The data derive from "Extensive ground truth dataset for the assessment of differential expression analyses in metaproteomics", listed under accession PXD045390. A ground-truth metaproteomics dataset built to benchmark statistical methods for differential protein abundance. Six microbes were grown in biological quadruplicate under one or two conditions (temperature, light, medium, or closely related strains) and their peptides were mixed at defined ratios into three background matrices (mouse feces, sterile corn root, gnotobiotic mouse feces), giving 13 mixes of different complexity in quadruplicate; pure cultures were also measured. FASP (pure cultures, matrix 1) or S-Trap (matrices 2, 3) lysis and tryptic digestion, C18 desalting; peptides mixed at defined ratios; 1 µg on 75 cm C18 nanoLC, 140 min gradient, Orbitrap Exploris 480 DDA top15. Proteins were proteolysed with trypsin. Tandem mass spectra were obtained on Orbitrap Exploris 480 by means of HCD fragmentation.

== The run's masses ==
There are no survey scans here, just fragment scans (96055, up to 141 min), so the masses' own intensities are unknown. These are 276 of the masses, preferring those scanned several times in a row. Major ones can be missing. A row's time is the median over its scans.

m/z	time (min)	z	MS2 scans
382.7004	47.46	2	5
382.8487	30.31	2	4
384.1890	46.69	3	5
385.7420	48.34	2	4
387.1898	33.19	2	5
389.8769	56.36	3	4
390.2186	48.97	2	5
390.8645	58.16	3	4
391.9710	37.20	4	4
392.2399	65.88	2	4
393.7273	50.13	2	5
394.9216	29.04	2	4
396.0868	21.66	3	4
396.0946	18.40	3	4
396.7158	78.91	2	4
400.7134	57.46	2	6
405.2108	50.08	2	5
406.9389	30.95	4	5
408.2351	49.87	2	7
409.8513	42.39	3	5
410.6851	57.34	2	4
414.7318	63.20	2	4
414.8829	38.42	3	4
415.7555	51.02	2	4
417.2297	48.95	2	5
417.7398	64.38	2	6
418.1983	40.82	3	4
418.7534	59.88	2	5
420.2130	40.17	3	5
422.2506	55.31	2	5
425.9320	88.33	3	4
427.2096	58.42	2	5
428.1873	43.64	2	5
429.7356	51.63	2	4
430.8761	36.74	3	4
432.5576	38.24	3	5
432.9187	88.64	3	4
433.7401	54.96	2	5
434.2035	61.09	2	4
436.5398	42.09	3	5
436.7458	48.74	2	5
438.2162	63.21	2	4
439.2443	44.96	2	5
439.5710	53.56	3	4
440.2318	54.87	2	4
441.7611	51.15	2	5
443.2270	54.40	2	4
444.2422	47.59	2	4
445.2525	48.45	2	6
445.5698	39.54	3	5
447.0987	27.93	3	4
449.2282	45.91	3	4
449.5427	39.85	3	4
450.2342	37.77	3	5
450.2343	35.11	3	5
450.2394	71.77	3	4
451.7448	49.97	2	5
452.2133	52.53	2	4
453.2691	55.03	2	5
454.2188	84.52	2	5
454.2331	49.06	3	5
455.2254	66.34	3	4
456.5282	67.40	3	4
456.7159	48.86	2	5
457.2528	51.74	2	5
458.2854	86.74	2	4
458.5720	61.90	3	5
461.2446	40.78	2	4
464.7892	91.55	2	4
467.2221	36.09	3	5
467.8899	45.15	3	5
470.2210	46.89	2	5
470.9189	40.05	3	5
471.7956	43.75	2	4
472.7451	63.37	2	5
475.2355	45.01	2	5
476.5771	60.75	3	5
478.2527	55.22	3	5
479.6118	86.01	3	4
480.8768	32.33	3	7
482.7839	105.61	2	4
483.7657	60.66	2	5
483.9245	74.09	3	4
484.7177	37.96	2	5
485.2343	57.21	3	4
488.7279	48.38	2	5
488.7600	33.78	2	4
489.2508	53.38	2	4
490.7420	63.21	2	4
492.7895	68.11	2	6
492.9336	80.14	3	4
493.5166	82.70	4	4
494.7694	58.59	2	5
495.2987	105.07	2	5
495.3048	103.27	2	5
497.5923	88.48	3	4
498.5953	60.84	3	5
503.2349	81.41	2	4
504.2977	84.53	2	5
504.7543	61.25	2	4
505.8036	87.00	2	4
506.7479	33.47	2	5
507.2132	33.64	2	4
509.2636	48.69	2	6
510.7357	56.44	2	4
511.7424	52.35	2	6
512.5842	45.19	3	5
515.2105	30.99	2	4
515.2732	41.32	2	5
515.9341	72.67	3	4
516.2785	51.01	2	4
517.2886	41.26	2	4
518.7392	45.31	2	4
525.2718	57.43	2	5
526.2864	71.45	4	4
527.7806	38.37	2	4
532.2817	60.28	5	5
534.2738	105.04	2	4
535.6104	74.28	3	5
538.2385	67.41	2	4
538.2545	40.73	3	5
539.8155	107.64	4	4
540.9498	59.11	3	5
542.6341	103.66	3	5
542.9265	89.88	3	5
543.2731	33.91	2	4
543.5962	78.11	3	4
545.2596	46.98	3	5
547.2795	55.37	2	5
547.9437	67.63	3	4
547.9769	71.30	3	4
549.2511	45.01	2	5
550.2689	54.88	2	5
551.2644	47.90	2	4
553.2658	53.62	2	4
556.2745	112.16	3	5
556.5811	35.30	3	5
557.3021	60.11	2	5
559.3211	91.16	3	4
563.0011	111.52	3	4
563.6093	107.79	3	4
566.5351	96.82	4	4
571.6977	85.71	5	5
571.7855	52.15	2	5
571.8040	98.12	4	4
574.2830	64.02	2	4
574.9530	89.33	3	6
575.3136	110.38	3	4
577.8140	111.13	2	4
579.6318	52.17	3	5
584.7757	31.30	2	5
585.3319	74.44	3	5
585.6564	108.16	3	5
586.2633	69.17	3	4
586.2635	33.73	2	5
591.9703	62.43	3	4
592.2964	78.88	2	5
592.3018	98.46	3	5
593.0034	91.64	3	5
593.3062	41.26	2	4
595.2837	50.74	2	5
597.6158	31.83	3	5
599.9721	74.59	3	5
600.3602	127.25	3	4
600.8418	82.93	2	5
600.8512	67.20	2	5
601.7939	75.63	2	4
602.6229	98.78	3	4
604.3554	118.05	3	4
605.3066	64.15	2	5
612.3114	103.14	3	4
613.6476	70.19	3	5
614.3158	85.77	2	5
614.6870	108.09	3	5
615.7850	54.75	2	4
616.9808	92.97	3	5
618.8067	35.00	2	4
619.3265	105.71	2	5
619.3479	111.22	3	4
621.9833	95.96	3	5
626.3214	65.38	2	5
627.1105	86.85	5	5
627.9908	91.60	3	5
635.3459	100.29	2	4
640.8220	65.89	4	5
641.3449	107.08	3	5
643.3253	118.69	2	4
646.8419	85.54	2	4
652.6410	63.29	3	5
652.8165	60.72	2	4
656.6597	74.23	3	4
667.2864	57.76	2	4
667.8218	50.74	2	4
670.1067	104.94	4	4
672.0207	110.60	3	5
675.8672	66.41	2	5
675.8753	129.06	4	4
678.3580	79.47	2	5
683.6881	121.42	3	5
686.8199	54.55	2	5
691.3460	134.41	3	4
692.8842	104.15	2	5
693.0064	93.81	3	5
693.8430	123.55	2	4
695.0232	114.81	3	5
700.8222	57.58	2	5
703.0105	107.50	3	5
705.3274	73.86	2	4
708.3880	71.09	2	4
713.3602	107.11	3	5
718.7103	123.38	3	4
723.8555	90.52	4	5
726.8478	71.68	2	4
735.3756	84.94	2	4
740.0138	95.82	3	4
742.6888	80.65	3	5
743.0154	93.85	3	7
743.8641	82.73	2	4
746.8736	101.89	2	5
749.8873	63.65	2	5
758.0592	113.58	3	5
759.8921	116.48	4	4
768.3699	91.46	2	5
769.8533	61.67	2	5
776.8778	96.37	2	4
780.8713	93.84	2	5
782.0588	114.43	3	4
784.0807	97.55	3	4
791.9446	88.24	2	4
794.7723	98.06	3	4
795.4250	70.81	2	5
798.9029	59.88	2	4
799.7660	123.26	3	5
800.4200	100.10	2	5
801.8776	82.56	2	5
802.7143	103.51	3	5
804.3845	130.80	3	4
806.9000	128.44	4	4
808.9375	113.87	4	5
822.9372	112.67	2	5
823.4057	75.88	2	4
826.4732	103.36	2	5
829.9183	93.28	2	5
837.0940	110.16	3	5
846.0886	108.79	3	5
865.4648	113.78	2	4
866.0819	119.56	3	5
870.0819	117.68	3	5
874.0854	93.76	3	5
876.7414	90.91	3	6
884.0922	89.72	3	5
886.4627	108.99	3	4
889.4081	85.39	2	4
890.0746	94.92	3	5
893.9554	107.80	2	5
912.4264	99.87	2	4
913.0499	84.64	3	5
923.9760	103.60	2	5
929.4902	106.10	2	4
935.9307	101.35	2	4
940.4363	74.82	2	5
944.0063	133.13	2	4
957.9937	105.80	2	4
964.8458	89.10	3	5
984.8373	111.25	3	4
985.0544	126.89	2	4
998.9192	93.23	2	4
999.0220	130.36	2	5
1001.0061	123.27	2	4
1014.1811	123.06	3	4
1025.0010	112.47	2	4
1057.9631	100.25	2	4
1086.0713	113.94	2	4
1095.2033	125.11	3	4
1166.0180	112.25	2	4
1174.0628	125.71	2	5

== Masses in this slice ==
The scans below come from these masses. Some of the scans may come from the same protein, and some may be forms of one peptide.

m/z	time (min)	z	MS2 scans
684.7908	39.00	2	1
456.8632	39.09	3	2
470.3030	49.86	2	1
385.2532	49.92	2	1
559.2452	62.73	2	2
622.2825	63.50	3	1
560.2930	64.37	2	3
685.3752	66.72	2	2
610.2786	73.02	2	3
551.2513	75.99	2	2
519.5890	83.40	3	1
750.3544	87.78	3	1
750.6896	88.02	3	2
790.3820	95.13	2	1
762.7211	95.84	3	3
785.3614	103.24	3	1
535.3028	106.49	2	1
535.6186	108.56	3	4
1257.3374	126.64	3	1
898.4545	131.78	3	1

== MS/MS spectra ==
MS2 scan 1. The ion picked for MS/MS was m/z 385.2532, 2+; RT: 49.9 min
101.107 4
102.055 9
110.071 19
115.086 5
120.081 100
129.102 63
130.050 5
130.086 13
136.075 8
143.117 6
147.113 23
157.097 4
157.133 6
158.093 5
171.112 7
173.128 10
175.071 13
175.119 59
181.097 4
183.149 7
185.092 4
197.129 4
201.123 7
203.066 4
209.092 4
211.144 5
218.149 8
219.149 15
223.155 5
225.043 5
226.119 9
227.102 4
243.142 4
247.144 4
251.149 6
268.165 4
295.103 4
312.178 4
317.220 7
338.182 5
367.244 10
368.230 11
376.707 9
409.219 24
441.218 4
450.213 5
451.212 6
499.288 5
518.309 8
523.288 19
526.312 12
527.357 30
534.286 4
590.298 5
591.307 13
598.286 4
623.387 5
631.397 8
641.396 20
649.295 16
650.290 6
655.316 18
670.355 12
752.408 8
Peaks accounted for:
m/z 101.11: a(1)
m/z 129.10: y(1)-H2O
m/z 130.09: y(1)-NH3
m/z 147.11: y(1)
m/z 226.12: b(2)-NH3
m/z 243.14: b(2)
m/z 247.14: b(5)-NH3²⁺
m/z 317.22: y(3)
m/z 527.36: y(5)
m/z 623.39: b(6)
m/z 641.40: y(6)
Peptide matches:
  KNPIGLK, very likely
Protein: Phospho-2-dehydro-3-deoxyheptonate aldolase (RL2692, Q1MFU2, Rhizobium johnstonii)

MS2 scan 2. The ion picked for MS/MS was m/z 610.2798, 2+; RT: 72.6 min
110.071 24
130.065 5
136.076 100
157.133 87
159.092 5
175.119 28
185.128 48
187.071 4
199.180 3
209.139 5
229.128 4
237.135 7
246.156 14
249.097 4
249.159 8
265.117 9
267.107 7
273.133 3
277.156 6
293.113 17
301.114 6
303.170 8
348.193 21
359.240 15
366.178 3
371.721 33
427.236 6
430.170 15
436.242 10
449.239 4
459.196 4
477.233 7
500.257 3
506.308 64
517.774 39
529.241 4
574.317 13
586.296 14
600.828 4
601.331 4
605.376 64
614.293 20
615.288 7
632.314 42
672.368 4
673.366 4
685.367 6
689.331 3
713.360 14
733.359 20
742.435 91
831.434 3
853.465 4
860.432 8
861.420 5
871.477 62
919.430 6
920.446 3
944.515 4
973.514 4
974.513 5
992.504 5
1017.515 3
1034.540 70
Peaks accounted for:
m/z 159.09: imm W
m/z 175.12: y(1)
m/z 187.07: b(2)
m/z 301.11: b(3)
m/z 615.29: y(5)-NH3
m/z 632.31: y(5)
m/z 733.36: y(6)
Peptide matches:
  ADNWTPSSWR, very likely
Protein: Phospho-2-dehydro-3-deoxyheptonate aldolase (RL2692, Q1MFU2, Rhizobium johnstonii)
Another precursor seems to contribute: ALYEHVFLAR, 2+, precursor 609.83. Ions: b(2) 185.13, y(2) 246.16, b(3) 348.19, y(3) 359.24, b(4) 477.23, y(4) 506.31, y(5) 605.38, b(5) 614.29, b(6) 713.36, y(6) 742.44, b(7) 860.43, y(7) 871.48, b(8) 973.51, y(8) 1034.54

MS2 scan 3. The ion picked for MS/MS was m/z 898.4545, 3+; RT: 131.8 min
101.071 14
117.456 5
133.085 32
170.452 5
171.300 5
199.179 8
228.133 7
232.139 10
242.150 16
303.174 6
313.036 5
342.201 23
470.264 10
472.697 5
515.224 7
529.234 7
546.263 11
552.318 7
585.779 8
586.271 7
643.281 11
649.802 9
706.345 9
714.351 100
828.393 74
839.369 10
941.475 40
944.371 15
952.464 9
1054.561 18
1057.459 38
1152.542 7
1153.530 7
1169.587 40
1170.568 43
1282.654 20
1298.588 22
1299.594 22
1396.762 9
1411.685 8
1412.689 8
Peaks accounted for:
m/z 101.07: imm Q
m/z 228.13: internal LN
m/z 232.14: y(2)
m/z 242.15: internal LQ
m/z 303.17: y(3)
m/z 342.20: internal DLL
m/z 515.22: b(5)
m/z 529.23: y(5)-NH3
m/z 546.26: y(5)
m/z 643.28: b(6)
m/z 714.35: y(7)
m/z 828.39: y(8)
m/z 941.48: y(9)
m/z 944.37: b(9)
m/z 1054.56: y(10)
m/z 1057.46: b(10)
m/z 1152.54: b(11)-H2O
m/z 1153.53: b(11)-NH3
m/z 1169.59: y(11)
m/z 1282.65: y(12)
m/z 1298.59: b(12)
m/z 1299.59: b(12) 13C
m/z 1411.69: b(13)
m/z 1412.69: b(13) 13C
Peptide matches:
  C(cam)GPSLQADDLLQLIDILNPANEAGR, near certain
Protein: Phospho-2-dehydro-3-deoxyheptonate aldolase (RL2692, Q1MFU2, Rhizobium johnstonii)

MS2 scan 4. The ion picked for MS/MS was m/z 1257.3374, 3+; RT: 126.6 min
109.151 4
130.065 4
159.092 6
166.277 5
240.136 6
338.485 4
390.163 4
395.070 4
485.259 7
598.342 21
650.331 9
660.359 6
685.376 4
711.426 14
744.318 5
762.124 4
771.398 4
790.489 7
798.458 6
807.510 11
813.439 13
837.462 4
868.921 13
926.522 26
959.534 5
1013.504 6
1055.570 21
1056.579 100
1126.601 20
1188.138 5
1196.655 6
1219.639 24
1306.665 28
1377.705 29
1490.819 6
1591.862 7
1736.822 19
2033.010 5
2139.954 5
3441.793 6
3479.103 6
Peaks accounted for:
m/z 240.14: b(2)-NH3
m/z 390.16: internal PEY
m/z 650.33: y(6)
m/z 790.49: b(7)-NH3
m/z 807.51: b(7)
m/z 959.53: y(9)
m/z 1056.58: y(10)
m/z 1188.14: b(23)-NH3²⁺
m/z 1196.66: b(10)
m/z 1219.64: y(11)
m/z 1306.67: y(12)
m/z 1377.71: y(13)
m/z 1490.82: y(14)
m/z 1591.86: y(15)
Peptide matches:
  QKPILQVPEYPDAAALAATEATLASYPPLVFAGEAR selected as M+1, very likely
Protein: Phospho-2-dehydro-3-deoxyheptonate aldolase (RL2692, Q1MFU2, Rhizobium johnstonii)

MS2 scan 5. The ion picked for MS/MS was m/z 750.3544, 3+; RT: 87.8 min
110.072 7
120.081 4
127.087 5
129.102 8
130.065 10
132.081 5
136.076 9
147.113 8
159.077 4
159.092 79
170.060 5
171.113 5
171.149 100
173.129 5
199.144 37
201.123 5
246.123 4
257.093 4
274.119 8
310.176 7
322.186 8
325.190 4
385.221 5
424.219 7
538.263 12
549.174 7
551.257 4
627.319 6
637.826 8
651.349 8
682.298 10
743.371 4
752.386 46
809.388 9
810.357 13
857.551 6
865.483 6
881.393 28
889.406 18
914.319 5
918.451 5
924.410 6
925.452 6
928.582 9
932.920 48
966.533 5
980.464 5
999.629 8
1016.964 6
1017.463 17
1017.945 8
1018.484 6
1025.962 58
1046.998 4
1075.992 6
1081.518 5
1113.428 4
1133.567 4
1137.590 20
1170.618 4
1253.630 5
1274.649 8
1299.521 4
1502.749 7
Peaks accounted for:
m/z 110.07: imm H
m/z 129.10: y(1)-H2O
m/z 136.08: imm Y
m/z 147.11: y(1)
m/z 159.09: imm W
m/z 171.15: a(2)
m/z 199.14: b(2)
m/z 246.12: internal WS-CO
m/z 274.12: internal WS
m/z 310.18: y(2)
m/z 385.22: b(3)
m/z 424.22: y(3)
m/z 538.26: y(4)
m/z 549.17: internal WSC(cam)D
m/z 637.83: y(11)²⁺
m/z 651.35: y(5)
m/z 743.37: y(13)-NH3²⁺
m/z 752.39: y(6)
m/z 809.39: y(14)²⁺
m/z 865.48: y(7)
m/z 889.41: y(15)²⁺
m/z 924.41: y(16)-NH3²⁺
m/z 932.92: y(16)²⁺
m/z 966.53: y(8)
m/z 1016.96: y(17)-H2O²⁺
m/z 1025.96: y(17)²⁺
m/z 1137.59: y(10)
m/z 1274.65: y(11)
m/z 1502.75: y(13)
Peptide matches:
  VVWSC(cam)DPMHGNTITLNNYK, near certain
Protein: Phospho-2-dehydro-3-deoxyheptonate aldolase (RL2692, Q1MFU2, Rhizobium johnstonii)
Another precursor seems to contribute: ASGSVVVAHYAGATVAQMNDFR, 3+, precursor 751.04. Ions: b(2) 159.08, y(2) 322.19, y(4) 551.26, y(5) 682.30, y(6) 810.36, y(7) 881.39, y(8) 980.46

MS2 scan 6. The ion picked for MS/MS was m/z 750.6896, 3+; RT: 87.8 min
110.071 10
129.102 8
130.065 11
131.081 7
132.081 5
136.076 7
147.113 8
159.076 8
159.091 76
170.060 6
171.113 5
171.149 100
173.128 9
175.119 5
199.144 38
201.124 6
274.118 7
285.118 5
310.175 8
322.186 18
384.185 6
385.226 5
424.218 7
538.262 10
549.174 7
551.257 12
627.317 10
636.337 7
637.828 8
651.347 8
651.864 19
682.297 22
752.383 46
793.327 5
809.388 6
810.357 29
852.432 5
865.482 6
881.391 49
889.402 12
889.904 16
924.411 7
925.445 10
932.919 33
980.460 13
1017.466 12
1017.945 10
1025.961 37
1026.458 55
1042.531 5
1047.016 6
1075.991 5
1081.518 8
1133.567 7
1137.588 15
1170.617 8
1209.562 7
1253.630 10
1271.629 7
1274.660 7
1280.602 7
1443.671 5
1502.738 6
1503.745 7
Peaks accounted for:
m/z 110.07: imm H
m/z 129.10: y(1)-H2O
m/z 136.08: imm Y
m/z 147.11: y(1)
m/z 159.09: imm W
m/z 171.15: a(2)
m/z 199.14: b(2)
m/z 274.12: internal WS
m/z 310.18: y(2)
m/z 385.23: b(3)
m/z 424.22: y(3)
m/z 538.26: y(4)
m/z 549.17: internal WSC(cam)D
m/z 637.83: y(11)²⁺
m/z 651.35: y(5)
m/z 752.38: y(6)
m/z 809.39: y(14)²⁺
m/z 865.48: y(7)
m/z 889.40: y(15)²⁺
m/z 889.90: y(15)²⁺ 13C
m/z 924.41: y(16)-NH3²⁺
m/z 932.92: y(16)²⁺
m/z 1025.96: y(17)²⁺
m/z 1026.46: y(17)²⁺ 13C
m/z 1137.59: y(10)
m/z 1274.66: y(11)
m/z 1502.74: y(13)
m/z 1503.75: y(13) 13C
Peptide matches:
  VVWSC(cam)DPMHGNTITLNNYK selected as M+1, near certain
Protein: Phospho-2-dehydro-3-deoxyheptonate aldolase (RL2692, Q1MFU2, Rhizobium johnstonii)

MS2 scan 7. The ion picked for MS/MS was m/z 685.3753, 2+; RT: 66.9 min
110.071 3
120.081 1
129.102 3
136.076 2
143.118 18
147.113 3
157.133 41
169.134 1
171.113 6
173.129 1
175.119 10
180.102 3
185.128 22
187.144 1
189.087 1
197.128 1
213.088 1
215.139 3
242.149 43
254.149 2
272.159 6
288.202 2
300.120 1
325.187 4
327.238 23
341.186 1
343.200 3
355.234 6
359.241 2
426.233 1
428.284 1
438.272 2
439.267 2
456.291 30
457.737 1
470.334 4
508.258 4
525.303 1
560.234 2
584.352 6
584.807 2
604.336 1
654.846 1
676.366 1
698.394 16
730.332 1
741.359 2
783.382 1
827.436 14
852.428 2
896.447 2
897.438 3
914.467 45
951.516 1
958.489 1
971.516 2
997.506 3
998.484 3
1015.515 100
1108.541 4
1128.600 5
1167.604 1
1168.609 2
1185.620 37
Peaks accounted for:
m/z 143.12: internal IG-CO
m/z 157.13: a(2)
m/z 171.11: internal IG
m/z 175.12: y(1)
m/z 185.13: b(2)
m/z 187.14: internal IT-CO
m/z 189.09: internal TS
m/z 197.13: internal IT-H2O
m/z 215.14: internal IT
m/z 242.15: b(3)
m/z 254.15: internal GIT-H2O
m/z 272.16: internal GIT
m/z 288.20: y(2)
m/z 327.24: a(4)
m/z 341.19: y(6)-NH3²⁺
m/z 355.23: b(4)
m/z 359.24: y(3)
m/z 438.27: b(5)-H2O
m/z 439.27: y(4)-NH3
m/z 456.29: y(4)
m/z 457.74: y(8)²⁺
m/z 508.26: y(9)²⁺
m/z 525.30: b(6)-H2O
m/z 584.35: y(5)
m/z 676.37: precursor-H2O²⁺
m/z 698.39: y(6)
m/z 827.44: y(7)
m/z 896.45: b(9)-H2O
m/z 897.44: b(9)-NH3
m/z 997.51: y(9)-H2O
m/z 998.48: y(9)-NH3
m/z 1015.52: y(9)
m/z 1128.60: y(10)
m/z 1167.60: y(11)-H2O
m/z 1168.61: y(11)-H2O 13C
m/z 1185.62: y(11)
Peptide matches:
  AIGITSENQPALR, near certain
Protein: Phospho-2-dehydro-3-deoxyheptonate aldolase (RL2692, Q1MFU2, Rhizobium johnstonii)

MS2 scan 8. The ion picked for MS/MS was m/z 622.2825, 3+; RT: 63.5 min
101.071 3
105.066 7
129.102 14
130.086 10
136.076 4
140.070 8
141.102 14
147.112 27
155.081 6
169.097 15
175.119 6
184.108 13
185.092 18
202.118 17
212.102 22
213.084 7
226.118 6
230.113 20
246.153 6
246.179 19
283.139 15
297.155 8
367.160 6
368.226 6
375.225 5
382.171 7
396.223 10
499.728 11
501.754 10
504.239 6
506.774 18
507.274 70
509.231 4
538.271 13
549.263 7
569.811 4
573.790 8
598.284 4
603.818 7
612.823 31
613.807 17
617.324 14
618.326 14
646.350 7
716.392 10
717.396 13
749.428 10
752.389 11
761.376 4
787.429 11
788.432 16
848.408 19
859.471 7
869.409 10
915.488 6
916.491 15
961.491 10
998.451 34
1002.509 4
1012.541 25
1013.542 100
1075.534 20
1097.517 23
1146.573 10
Relative to scan 5, the neutral mass is about 384.22 Da lighter. Shared peaks include that scan's y(1), y(4) and y(6).
Peaks accounted for:
m/z 129.10: y(1)-H2O
m/z 130.09: y(1)-NH3
m/z 136.08: imm Y
m/z 147.11: y(1)
m/z 538.27: y(4)
m/z 752.39: y(6)
Peptide matches:
  SC(cam)DPMHGNTITLNNYK, toss-up
Protein: Phospho-2-dehydro-3-deoxyheptonate aldolase (RL2692, Q1MFU2, Rhizobium johnstonii), if the peptide is right

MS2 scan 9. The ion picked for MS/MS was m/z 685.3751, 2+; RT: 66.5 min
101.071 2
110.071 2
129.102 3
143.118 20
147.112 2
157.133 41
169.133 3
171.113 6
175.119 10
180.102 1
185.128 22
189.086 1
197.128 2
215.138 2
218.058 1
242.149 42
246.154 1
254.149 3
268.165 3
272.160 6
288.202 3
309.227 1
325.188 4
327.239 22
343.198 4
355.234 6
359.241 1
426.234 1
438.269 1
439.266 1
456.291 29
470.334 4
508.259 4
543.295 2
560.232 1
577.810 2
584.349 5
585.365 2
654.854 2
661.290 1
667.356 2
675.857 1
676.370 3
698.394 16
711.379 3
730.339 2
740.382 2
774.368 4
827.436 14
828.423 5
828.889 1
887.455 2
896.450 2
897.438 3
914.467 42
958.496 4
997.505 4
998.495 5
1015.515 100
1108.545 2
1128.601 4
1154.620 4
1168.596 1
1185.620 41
The same precursor as scan 7 and at about the same time. Recurring here: scan 7's y(4), y(5), y(6), y(7), y(9), y(9)²⁺, y(10) and y(11).
Peaks accounted for:
m/z 101.07: imm Q
m/z 143.12: internal IG-CO
m/z 157.13: a(2)
m/z 171.11: internal IG
m/z 175.12: y(1)
m/z 185.13: b(2)
m/z 189.09: internal TS
m/z 197.13: internal IT-H2O
m/z 215.14: internal IT
m/z 242.15: b(3)
m/z 254.15: internal GIT-H2O
m/z 272.16: internal GIT
m/z 288.20: y(2)
m/z 327.24: a(4)
m/z 355.23: b(4)
m/z 359.24: y(3)
m/z 438.27: b(5)-H2O
m/z 439.27: y(4)-NH3
m/z 456.29: y(4)
m/z 508.26: y(9)²⁺
m/z 584.35: y(5)
m/z 676.37: precursor-H2O²⁺
m/z 698.39: y(6)
m/z 827.44: y(7)
m/z 896.45: b(9)-H2O
m/z 897.44: b(9)-NH3
m/z 997.51: y(9)-H2O
m/z 998.50: y(9)-NH3
m/z 1015.52: y(9)
m/z 1128.60: y(10)
m/z 1168.60: y(11)-NH3
m/z 1185.62: y(11)
Peptide matches:
  AIGITSENQPALR, near certain
Protein: Phospho-2-dehydro-3-deoxyheptonate aldolase (RL2692, Q1MFU2, Rhizobium johnstonii)
Another precursor seems to contribute: GC(cam)PVAIIQGGDER, 2+, precursor 686.34. Ions: b(2) 218.06, y(6) 661.29, y(7) 774.37, y(8) 887.46, y(9) 958.50, y(11) 1154.62

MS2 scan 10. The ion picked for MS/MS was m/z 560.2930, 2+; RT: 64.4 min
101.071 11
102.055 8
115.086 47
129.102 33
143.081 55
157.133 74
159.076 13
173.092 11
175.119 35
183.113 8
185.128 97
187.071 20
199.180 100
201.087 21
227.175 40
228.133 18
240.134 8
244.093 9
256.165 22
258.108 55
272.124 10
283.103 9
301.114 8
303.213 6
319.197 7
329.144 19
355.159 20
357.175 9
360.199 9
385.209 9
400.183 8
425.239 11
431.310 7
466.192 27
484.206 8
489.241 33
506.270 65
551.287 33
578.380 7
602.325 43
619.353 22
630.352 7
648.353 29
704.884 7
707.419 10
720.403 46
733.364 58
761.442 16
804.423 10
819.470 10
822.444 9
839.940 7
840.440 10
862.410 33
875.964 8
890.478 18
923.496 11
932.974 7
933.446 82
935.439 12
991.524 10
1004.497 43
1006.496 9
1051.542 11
Peaks accounted for:
m/z 101.07: a(1)
m/z 175.12: y(1)
m/z 272.12: internal GDV
m/z 283.10: b(3)-H2O
m/z 301.11: b(3)
m/z 400.18: b(4)
m/z 484.21: b(5)-NH3
m/z 489.24: y(4)-NH3
m/z 506.27: y(4)
m/z 551.29: precursor-H2O²⁺
m/z 602.33: y(5)-NH3
m/z 619.35: y(5)
m/z 720.40: y(6)
m/z 819.47: y(7)
m/z 991.52: y(9)
Peptide matches:
  QGDVTLPAYR, near certain
Protein: Phospho-2-dehydro-3-deoxyheptonate aldolase (RL2692, Q1MFU2, Rhizobium johnstonii)
Another precursor seems to contribute: LAAEMLENAR, 2+, precursor 559.28. Ions: b(2) 185.13, b(3) 256.17, y(3) 360.20, b(4) 385.21, y(6) 733.36, y(7) 862.41, y(8) 933.45

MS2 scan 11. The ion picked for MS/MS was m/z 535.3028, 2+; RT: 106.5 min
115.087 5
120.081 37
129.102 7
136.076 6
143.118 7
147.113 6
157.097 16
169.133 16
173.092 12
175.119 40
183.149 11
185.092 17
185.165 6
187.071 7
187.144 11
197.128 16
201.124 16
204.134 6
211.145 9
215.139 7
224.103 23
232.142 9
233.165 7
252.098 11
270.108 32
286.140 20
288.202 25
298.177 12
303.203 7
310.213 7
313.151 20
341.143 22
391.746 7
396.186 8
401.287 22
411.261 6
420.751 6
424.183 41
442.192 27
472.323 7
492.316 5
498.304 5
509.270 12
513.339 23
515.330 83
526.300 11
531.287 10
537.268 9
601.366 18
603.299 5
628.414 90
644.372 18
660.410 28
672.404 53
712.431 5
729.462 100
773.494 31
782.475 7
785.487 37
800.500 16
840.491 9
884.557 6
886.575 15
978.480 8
Peaks accounted for:
m/z 173.09: internal AT
m/z 175.12: y(1)
m/z 187.14: internal TL-CO
m/z 197.13: internal TL-H2O
m/z 215.14: internal TL
m/z 252.10: b(3)-H2O
m/z 270.11: b(3)
m/z 288.20: y(2)
m/z 313.15: a(4)
m/z 341.14: b(4)
m/z 391.75: y(7)-H2O²⁺
m/z 401.29: y(3)
m/z 424.18: b(5)-H2O
m/z 442.19: b(5)
m/z 498.30: y(4)-NH3
m/z 515.33: y(4)
m/z 526.30: precursor-H2O²⁺
m/z 537.27: b(6)-H2O
m/z 628.41: y(5)
m/z 712.43: y(6)-NH3
m/z 729.46: y(6)
m/z 800.50: y(7)
Peptide matches:
  (pyro)-QSAATLNLLR, near certain
Protein: Phospho-2-dehydro-3-deoxyheptonate aldolase (RL2692, Q1MFU2, Rhizobium johnstonii)
Another precursor seems to contribute: SPILFPIVGK, 2+, precursor 535.83. Ions: y(1) 147.11, b(2) 185.09, y(2) 204.13, b(3) 298.18, y(3) 303.20, b(4) 411.26, y(5) 513.34, y(6) 660.41, y(7) 773.49, y(8) 886.58

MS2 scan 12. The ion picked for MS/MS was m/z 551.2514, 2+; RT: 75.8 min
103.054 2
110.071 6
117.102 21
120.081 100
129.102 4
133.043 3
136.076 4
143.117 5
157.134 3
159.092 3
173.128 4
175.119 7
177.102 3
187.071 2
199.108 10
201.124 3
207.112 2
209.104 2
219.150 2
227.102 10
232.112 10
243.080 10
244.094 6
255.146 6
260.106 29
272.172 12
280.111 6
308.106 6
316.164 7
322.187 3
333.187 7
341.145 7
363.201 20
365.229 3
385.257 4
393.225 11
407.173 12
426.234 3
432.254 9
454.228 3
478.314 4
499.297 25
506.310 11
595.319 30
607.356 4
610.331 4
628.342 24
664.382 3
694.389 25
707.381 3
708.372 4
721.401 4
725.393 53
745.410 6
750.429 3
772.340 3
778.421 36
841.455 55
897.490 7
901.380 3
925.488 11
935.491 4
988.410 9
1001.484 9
Peaks accounted for:
m/z 120.08: imm F
m/z 129.10: y(1)-H2O
m/z 173.13: a(2)
m/z 201.12: b(2)
m/z 772.34: y(6)
m/z 901.38: y(7)
m/z 988.41: y(8)
Peptide matches:
  ISETMDFMK, very likely
Protein: Phospho-2-dehydro-3-deoxyheptonate aldolase (RL2692, Q1MFU2, Rhizobium johnstonii)
Another precursor seems to contribute: ALAHITGGGFPENIPR, 3+, precursor 550.63. Ions: y(1) 175.12, y(2) 272.17, y(3) 385.26, b(4) 393.23, y(4) 499.30, b(5) 506.31, b(6) 607.36, y(5) 628.34, b(7) 664.38, b(8) 721.40, y(6) 725.39, b(9) 778.42, b(10) 925.49

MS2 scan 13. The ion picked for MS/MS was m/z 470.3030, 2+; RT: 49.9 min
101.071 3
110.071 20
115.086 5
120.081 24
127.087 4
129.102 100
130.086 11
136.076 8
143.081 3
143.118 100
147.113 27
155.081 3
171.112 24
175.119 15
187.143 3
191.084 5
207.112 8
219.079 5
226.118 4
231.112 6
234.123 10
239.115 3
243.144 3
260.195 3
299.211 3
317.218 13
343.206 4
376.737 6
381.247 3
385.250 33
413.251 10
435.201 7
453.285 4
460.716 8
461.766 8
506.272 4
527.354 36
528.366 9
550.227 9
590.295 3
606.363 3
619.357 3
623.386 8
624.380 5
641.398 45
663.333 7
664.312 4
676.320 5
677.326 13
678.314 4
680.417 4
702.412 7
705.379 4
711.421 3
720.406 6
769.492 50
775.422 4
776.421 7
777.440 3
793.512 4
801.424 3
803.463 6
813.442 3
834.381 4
Against scan 1, the neutral mass is about 170.10 Da heavier. The peaks in common include scan 1's y(1), y(3), y(5) and y(6). Moved by the same mass: that scan's b(2) to 413.25 (b(4) here).
Peaks accounted for:
m/z 129.10: y(1)-H2O
m/z 130.09: y(1)-NH3
m/z 143.12: a(2)
m/z 147.11: y(1)
m/z 171.11: b(2)
m/z 243.14: internal KN
m/z 260.20: y(2)
m/z 299.21: b(3)
m/z 317.22: y(3)
m/z 376.74: y(7)-NH3²⁺
m/z 381.25: internal PIGL
m/z 385.25: y(7)²⁺
m/z 413.25: b(4)
m/z 453.29: internal IKNP
m/z 527.35: y(5)
m/z 606.36: b(6)-NH3
m/z 623.39: b(6)
m/z 641.40: y(6)
m/z 769.49: y(7)
Peptide matches:
  GIKNPIGLK, near certain
Protein: Phospho-2-dehydro-3-deoxyheptonate aldolase (RL2692, Q1MFU2, Rhizobium johnstonii)

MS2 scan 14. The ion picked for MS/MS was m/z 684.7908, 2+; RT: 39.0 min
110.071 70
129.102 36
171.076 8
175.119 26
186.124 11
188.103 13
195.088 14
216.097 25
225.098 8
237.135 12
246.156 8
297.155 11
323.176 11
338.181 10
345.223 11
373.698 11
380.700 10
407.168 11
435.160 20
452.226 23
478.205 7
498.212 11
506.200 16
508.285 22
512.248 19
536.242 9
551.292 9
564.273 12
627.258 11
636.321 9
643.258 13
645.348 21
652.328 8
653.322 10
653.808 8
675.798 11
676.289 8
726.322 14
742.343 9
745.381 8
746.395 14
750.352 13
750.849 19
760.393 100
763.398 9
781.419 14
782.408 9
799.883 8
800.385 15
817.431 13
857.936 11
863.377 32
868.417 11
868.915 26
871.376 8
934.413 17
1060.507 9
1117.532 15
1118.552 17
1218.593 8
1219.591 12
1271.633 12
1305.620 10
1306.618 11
Peaks accounted for:
m/z 110.07: imm H
m/z 175.12: y(1)
m/z 407.17: a(4)
m/z 435.16: b(4)
m/z 478.21: a(5)
m/z 498.21: y(3)
m/z 506.20: b(5)
m/z 536.24: y(8)²⁺
m/z 627.26: y(4)
m/z 643.26: b(6)
m/z 675.80: precursor-H2O²⁺
m/z 676.29: precursor-NH3²⁺
m/z 726.32: y(5)
m/z 863.38: y(6)
m/z 871.38: b(8)
m/z 934.41: y(7)
Peptide matches:
  (pyro)-QADHAHVEYC(cam)R, near certain
Protein: Phospho-2-dehydro-3-deoxyheptonate aldolase (RL2692, Q1MFU2, Rhizobium johnstonii)
Another precursor seems to contribute: NTVHVGHSTGGGEATHYVAR, 3+, precursor 684.00. Ions: b(2) 216.10, y(2) 246.16, y(3) 345.22, b(4) 452.23, y(4) 508.29, b(5) 551.29, y(5) 645.35, y(6) 746.40, y(7) 817.43, y(11) 1117.53, y(13) 1305.62

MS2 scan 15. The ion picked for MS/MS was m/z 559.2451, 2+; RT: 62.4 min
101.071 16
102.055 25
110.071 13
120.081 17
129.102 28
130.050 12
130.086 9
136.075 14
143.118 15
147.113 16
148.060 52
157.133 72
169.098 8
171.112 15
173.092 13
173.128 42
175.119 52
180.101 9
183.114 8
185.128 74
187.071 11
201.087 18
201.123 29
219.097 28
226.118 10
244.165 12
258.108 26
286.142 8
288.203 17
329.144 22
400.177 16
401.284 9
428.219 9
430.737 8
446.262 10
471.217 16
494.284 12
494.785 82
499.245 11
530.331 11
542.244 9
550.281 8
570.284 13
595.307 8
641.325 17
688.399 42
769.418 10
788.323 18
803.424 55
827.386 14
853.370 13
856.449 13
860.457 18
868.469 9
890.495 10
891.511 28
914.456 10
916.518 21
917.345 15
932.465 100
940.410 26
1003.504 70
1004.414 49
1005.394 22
Relative to scan 12, the neutral mass is about 15.99 Da heavier. Shared peaks include scan 12's b(2). Moved by the same mass: that scan's y(6) to 788.32, y(8) to 1004.41.
Peaks accounted for:
m/z 102.06: imm E
m/z 120.08: imm F
m/z 129.10: y(1)-H2O
m/z 130.09: y(1)-NH3
m/z 147.11: y(1)
m/z 173.13: a(2)
m/z 183.11: b(2)-H2O
m/z 201.12: b(2)
m/z 788.32: y(6)
m/z 853.37: y(7)-CH4SO
m/z 940.41: y(8)-CH4SO
m/z 1004.41: y(8)
Peptide matches:
  ISETM(ox)DFMK, toss-up
  ISETMDFM(ox)K, long shot
The doubt is over which residue is modified.
Protein: Phospho-2-dehydro-3-deoxyheptonate aldolase (RL2692, Q1MFU2, Rhizobium johnstonii)
Another precursor seems to contribute: IAEDGTEIIR, 2+, precursor 558.80. Ions: y(1) 175.12, b(2) 185.13, y(2) 288.20, y(3) 401.28, y(4) 530.33, y(6) 688.40, y(7) 803.42, y(8) 932.47, y(9) 1003.50

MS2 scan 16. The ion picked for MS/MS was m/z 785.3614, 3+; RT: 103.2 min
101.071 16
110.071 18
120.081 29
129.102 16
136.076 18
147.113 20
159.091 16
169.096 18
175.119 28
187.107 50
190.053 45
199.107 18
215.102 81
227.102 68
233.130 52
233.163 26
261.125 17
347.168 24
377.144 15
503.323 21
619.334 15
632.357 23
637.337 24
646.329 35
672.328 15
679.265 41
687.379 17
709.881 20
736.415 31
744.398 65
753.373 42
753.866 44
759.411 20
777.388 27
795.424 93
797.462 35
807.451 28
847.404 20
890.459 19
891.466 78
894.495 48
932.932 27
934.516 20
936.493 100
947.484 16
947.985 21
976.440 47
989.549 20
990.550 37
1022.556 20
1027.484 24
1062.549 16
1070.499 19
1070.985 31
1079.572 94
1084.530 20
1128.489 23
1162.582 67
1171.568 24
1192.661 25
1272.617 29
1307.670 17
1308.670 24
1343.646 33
Peaks accounted for:
m/z 110.07: imm H
m/z 136.08: imm Y
m/z 159.09: imm W
m/z 175.12: y(1)
m/z 187.11: a(2)
m/z 215.10: b(2)
m/z 347.17: y(3)
m/z 646.33: y(5)
m/z 672.33: y(12)²⁺
m/z 753.87: y(13)²⁺
m/z 759.41: y(6)
m/z 890.46: y(7)
m/z 932.93: y(16)²⁺
m/z 976.44: y(17)²⁺
m/z 1070.50: y(19)²⁺
m/z 1084.53: y(9)
m/z 1171.57: y(10)
m/z 1272.62: y(11)
m/z 1343.65: y(12)
Peptide matches:
  VDSTSGDWYATSGHMIWIGDR, very likely
Protein: Phospho-2-dehydro-3-deoxyheptonate aldolase (RL2692, Q1MFU2, Rhizobium johnstonii)
Another precursor seems to contribute: WIHSIVAEPEIGQVYEGTVVK, 3+, precursor 785.41. Ions: y(1) 147.11, y(5) 503.32, y(6) 632.36, b(6) 736.42, y(7) 795.42, b(7) 807.45, y(8) 894.50, b(8) 936.49, y(9) 1022.56, y(10) 1079.57, b(10) 1162.58, y(11) 1192.66

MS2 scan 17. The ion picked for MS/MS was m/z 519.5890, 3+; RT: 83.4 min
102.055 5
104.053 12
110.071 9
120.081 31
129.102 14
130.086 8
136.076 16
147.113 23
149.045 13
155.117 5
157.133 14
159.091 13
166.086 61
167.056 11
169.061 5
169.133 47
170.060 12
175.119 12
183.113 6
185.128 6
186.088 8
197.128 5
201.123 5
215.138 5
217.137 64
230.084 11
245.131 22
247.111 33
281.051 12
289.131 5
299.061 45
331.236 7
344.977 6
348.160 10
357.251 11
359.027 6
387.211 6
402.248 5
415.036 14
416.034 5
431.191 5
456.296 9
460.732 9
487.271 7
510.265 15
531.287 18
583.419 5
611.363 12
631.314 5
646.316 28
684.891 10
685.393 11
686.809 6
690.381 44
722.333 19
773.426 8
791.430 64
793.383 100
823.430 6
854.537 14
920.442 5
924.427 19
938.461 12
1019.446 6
Peaks accounted for:
m/z 102.06: imm E
m/z 104.05: imm M
m/z 120.08: imm F
m/z 129.10: y(1)-H2O
m/z 130.09: y(1)-NH3
m/z 147.11: y(1)
m/z 157.13: a(2)
m/z 185.13: b(2)
m/z 686.81: y(11)²⁺
m/z 722.33: y(12)²⁺
Peptide matches:
  LADRISETMDFMK, very likely
Protein: Phospho-2-dehydro-3-deoxyheptonate aldolase (RL2692, Q1MFU2, Rhizobium johnstonii)
Another precursor seems to contribute: VM(ox)TPFDALK, 2+, precursor 519.28. Ions: b(2) 247.11, y(3) 331.24, b(3) 348.16, y(6) 690.38, y(7) 791.43, y(8) 938.46

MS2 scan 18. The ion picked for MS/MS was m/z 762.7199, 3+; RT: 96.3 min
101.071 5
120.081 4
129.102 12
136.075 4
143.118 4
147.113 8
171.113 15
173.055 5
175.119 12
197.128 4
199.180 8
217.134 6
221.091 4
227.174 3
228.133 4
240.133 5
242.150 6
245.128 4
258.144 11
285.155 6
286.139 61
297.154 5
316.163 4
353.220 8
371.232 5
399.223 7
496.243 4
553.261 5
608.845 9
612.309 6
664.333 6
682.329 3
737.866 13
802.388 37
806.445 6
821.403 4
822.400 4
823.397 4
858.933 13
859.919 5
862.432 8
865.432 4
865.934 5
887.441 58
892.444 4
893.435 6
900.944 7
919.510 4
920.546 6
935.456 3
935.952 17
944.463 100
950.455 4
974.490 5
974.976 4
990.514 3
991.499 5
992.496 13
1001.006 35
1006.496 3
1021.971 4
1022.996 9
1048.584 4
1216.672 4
Peaks accounted for:
m/z 120.08: imm F
m/z 143.12: internal GI-CO
m/z 171.11: internal GI
m/z 173.06: b(2)
m/z 175.12: y(1)
m/z 199.18: internal II-CO
m/z 227.17: internal II
m/z 228.13: internal IN
m/z 258.14: a(3)
m/z 285.16: internal ING
m/z 286.14: b(3)
m/z 399.22: b(4)
m/z 496.24: b(5)-NH3
m/z 553.26: b(6)-NH3
m/z 612.31: y(5)
m/z 664.33: y(11)²⁺
m/z 737.87: y(12)²⁺
m/z 802.39: y(13)²⁺
m/z 858.93: y(14)²⁺
m/z 887.44: y(15)²⁺
m/z 935.46: y(16)-H2O²⁺
m/z 935.95: y(16)-NH3²⁺
m/z 944.46: y(16)²⁺
m/z 992.50: y(17)-NH3²⁺
m/z 1001.01: y(17)²⁺
Peptide matches:
  GDIINGIEFTEESRIPNPER, near certain
Protein: Phospho-2-dehydro-3-deoxyheptonate aldolase (RL2692, Q1MFU2, Rhizobium johnstonii)

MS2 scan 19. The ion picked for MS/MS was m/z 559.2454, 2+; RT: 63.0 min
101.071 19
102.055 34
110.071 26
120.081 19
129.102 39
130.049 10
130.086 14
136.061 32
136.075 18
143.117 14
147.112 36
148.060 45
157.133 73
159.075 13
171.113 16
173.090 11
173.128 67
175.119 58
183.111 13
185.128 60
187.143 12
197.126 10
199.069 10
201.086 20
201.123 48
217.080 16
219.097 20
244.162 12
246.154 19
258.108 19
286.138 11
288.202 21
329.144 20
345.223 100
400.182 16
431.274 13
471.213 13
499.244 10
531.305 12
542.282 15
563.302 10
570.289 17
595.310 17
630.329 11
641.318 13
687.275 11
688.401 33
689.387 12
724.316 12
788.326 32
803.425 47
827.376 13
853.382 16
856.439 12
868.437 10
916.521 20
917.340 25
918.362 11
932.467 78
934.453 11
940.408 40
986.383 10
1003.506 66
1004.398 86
Peaks accounted for:
m/z 102.06: imm E
m/z 120.08: imm F
m/z 129.10: y(1)-H2O
m/z 130.09: y(1)-NH3
m/z 147.11: y(1)
m/z 173.13: a(2)
m/z 183.11: b(2)-H2O
m/z 201.12: b(2)
m/z 687.28: y(5)
m/z 788.33: y(6)
m/z 940.41: y(8)-CH4SO
m/z 986.38: y(8)-H2O
m/z 1004.40: y(8)
Peptide matches:
  ISETM(ox)DFMK, toss-up
  ISETMDFM(ox)K, toss-up
The doubt is over which residue is modified.
Protein: Phospho-2-dehydro-3-deoxyheptonate aldolase (RL2692, Q1MFU2, Rhizobium johnstonii)

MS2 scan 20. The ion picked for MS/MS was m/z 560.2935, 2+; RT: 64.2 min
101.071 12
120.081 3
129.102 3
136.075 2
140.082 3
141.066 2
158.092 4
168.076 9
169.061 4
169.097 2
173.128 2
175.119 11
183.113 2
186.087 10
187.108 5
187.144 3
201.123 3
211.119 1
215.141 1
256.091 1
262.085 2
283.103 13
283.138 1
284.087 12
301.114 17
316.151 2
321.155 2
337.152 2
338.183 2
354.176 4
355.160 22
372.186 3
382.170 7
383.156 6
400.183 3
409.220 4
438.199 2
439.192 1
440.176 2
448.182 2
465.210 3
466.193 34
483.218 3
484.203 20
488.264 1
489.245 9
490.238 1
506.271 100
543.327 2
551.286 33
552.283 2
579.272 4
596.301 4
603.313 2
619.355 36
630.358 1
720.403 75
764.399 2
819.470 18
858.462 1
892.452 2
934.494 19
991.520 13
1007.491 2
Same precursor as scan 10 and at about the same time. The peaks in common include scan 10's b(3), b(4), y(1), y(4), y(5), y(6), y(7) and y(9).
Peaks accounted for:
m/z 101.07: a(1)
m/z 136.08: imm Y
m/z 158.09: a(2)
m/z 168.08: b(2)-H2O
m/z 169.06: b(2)-NH3
m/z 169.10: internal PA
m/z 173.13: internal VT-CO
m/z 175.12: y(1)
m/z 183.11: internal VT-H2O
m/z 186.09: b(2)
m/z 187.14: internal TL-CO
m/z 201.12: internal VT
m/z 215.14: internal TL
m/z 283.10: b(3)-H2O
m/z 284.09: b(3)-NH3
m/z 301.11: b(3)
m/z 316.15: internal DVT
m/z 321.16: y(2)-NH3
m/z 338.18: y(2)
m/z 372.19: a(4)
m/z 382.17: b(4)-H2O
m/z 383.16: b(4)-NH3
m/z 400.18: b(4)
m/z 409.22: y(3)
m/z 483.22: b(5)-H2O
m/z 484.20: b(5)-NH3
m/z 488.26: y(4)-H2O
m/z 489.25: y(4)-NH3
m/z 506.27: y(4)
m/z 551.29: precursor-H2O²⁺
m/z 596.30: b(6)-H2O
m/z 619.36: y(5)
m/z 720.40: y(6)
m/z 764.40: b(8)-H2O
m/z 819.47: y(7)
m/z 934.49: y(8)
m/z 991.52: y(9)
Peptide matches:
  QGDVTLPAYR, near certain
Protein: Phospho-2-dehydro-3-deoxyheptonate aldolase (RL2692, Q1MFU2, Rhizobium johnstonii)

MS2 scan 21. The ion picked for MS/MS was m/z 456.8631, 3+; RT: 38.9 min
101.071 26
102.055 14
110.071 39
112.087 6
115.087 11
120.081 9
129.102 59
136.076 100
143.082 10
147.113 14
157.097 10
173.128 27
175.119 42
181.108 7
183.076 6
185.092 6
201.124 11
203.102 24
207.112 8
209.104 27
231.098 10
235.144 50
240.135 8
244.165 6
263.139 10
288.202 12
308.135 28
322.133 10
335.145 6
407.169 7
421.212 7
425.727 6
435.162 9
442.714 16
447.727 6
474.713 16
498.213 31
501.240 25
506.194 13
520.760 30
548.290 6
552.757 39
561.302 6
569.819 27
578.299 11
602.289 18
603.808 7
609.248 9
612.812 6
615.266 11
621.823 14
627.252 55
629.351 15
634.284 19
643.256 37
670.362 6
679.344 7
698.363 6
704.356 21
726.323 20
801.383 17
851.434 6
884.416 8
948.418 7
The same neutral mass as scan 14, at another charge and at about the same time. Recurring here: that scan's b(4), b(5), b(6), y(1), y(3), y(4) and y(5).
Peaks accounted for:
m/z 101.07: imm Q
m/z 102.06: imm E
m/z 110.07: imm H
m/z 112.09: imm R-NH3
m/z 136.08: imm Y
m/z 175.12: y(1)
m/z 183.08: b(2)
m/z 322.13: b(6)²⁺
m/z 335.15: y(2)
m/z 407.17: a(4)
m/z 435.16: b(4)
m/z 498.21: y(3)
m/z 506.19: b(5)
m/z 609.25: y(4)-H2O
m/z 615.27: a(6)
m/z 627.25: y(4)
m/z 643.26: b(6)
m/z 726.32: y(5)
Peptide matches:
  (pyro)-QADHAHVEYC(cam)R, near certain
Protein: Phospho-2-dehydro-3-deoxyheptonate aldolase (RL2692, Q1MFU2, Rhizobium johnstonii)

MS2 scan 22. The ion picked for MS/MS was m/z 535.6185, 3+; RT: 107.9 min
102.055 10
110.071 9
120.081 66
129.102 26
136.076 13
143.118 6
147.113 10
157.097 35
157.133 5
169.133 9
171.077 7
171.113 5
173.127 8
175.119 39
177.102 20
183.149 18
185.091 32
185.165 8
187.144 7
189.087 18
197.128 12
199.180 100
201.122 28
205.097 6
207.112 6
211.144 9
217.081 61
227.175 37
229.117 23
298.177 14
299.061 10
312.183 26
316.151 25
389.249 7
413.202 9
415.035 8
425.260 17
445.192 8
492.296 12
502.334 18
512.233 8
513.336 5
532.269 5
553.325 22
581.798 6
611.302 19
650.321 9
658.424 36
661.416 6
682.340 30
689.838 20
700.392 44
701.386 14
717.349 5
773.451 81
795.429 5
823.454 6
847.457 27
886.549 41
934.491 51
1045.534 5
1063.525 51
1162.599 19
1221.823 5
Peaks accounted for:
m/z 102.06: imm E
m/z 110.07: imm H
m/z 120.08: imm F
m/z 173.13: internal LS-CO
m/z 175.12: y(1)
m/z 189.09: internal SE-CO
m/z 199.18: a(2)
m/z 201.12: internal LS
m/z 217.08: internal SE
m/z 227.18: b(2)
m/z 229.12: internal EV
m/z 312.18: y(2)
m/z 316.15: internal SEV
m/z 425.26: y(3)
m/z 445.19: internal SEVE
m/z 532.27: y(8)²⁺
m/z 553.33: y(4)
m/z 581.80: y(9)²⁺
m/z 689.84: y(11)²⁺
m/z 700.39: y(5)
m/z 847.46: y(6)
m/z 934.49: y(7)
m/z 1045.53: y(8)-H2O
m/z 1063.53: y(8)
m/z 1162.60: y(9)
Peptide matches:
  ILSEVESFFQIHR, near certain
Protein: Phospho-2-dehydro-3-deoxyheptonate aldolase (RL2692, Q1MFU2, Rhizobium johnstonii)

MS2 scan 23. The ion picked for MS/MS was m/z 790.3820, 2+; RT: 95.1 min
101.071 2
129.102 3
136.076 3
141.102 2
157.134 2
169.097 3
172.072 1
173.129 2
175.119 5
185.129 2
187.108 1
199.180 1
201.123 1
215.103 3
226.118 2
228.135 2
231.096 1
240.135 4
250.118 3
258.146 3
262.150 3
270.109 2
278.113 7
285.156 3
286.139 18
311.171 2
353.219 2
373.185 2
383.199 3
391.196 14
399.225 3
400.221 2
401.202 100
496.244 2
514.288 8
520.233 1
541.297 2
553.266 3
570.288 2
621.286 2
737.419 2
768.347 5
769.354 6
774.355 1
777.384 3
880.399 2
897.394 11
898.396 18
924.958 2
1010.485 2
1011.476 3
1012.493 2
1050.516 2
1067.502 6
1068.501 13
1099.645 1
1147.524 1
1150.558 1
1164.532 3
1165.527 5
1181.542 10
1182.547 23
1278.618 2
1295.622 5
Relative to scan 18, the neutral mass is about 706.39 Da lighter. Recurring here: scan 18's b(3), b(4) and y(1).
Peaks accounted for:
m/z 175.12: y(1)
m/z 258.15: a(3)
m/z 262.15: y(2)
m/z 285.16: internal ING
m/z 286.14: b(3)
m/z 373.19: y(3)-H2O
m/z 391.20: y(3)
m/z 399.23: b(4)
m/z 496.24: b(5)-NH3
m/z 520.23: y(4)
m/z 553.27: b(6)-NH3
m/z 570.29: b(6)
m/z 621.29: y(5)
m/z 768.35: y(6)
m/z 897.39: y(7)
m/z 1010.49: y(8)
m/z 1067.50: y(9)
m/z 1164.53: y(10)-NH3
m/z 1181.54: y(10)
Peptide matches:
  GDIINGIEFTEESR, near certain
Protein: Phospho-2-dehydro-3-deoxyheptonate aldolase (RL2692, Q1MFU2, Rhizobium johnstonii)

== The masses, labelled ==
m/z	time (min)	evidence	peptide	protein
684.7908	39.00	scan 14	(pyro)-QADHAHVEYC(cam)R	Phospho-2-dehydro-3-deoxyheptonate aldolase (Q1MFU2)
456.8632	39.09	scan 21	(pyro)-QADHAHVEYC(cam)R	Phospho-2-dehydro-3-deoxyheptonate aldolase (Q1MFU2)
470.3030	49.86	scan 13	GIKNPIGLK	Phospho-2-dehydro-3-deoxyheptonate aldolase (Q1MFU2)
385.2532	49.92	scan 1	KNPIGLK	Phospho-2-dehydro-3-deoxyheptonate aldolase (Q1MFU2)
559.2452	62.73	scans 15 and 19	ISETM(ox)DFMK (site uncertain)	Phospho-2-dehydro-3-deoxyheptonate aldolase (Q1MFU2)
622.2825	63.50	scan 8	SC(cam)DPMHGNTITLNNYK (uncertain)	Phospho-2-dehydro-3-deoxyheptonate aldolase (Q1MFU2), if the peptide is right
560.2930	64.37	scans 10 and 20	QGDVTLPAYR	Phospho-2-dehydro-3-deoxyheptonate aldolase (Q1MFU2)
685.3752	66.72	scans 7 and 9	AIGITSENQPALR	Phospho-2-dehydro-3-deoxyheptonate aldolase (Q1MFU2)
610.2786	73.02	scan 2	ADNWTPSSWR	Phospho-2-dehydro-3-deoxyheptonate aldolase (Q1MFU2)
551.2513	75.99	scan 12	ISETMDFMK	Phospho-2-dehydro-3-deoxyheptonate aldolase (Q1MFU2)
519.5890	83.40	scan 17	LADRISETMDFMK	Phospho-2-dehydro-3-deoxyheptonate aldolase (Q1MFU2)
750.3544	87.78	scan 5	VVWSC(cam)DPMHGNTITLNNYK	Phospho-2-dehydro-3-deoxyheptonate aldolase (Q1MFU2)
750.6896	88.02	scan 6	VVWSC(cam)DPMHGNTITLNNYK selected as M+1	Phospho-2-dehydro-3-deoxyheptonate aldolase (Q1MFU2)
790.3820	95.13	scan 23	GDIINGIEFTEESR	Phospho-2-dehydro-3-deoxyheptonate aldolase (Q1MFU2)
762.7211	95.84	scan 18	GDIINGIEFTEESRIPNPER	Phospho-2-dehydro-3-deoxyheptonate aldolase (Q1MFU2)
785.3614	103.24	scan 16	VDSTSGDWYATSGHMIWIGDR	Phospho-2-dehydro-3-deoxyheptonate aldolase (Q1MFU2)
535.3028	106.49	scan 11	(pyro)-QSAATLNLLR	Phospho-2-dehydro-3-deoxyheptonate aldolase (Q1MFU2)
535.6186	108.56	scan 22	ILSEVESFFQIHR	Phospho-2-dehydro-3-deoxyheptonate aldolase (Q1MFU2)
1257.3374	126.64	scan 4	QKPILQVPEYPDAAALAATEATLASYPPLVFAGEAR selected as M+1	Phospho-2-dehydro-3-deoxyheptonate aldolase (Q1MFU2)
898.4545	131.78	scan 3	C(cam)GPSLQADDLLQLIDILNPANEAGR	Phospho-2-dehydro-3-deoxyheptonate aldolase (Q1MFU2)

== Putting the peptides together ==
- Scans 1, 2, 3, 4, 5, 6, 7, 9, 10, 11, 12, 13, 14, 15, 16, 17, 18, 19, 20, 21, 22 and 23: 16 peptides of Phospho-2-dehydro-3-deoxyheptonate aldolase (RL2692, Q1MFU2, Rhizobium johnstonii). These scans cover residues 2-47, 124-153, 160-169, 202-227, 249-269, 272-316, 346-364 and 371-383 of its 457 residues. Scan 8 may belong here too.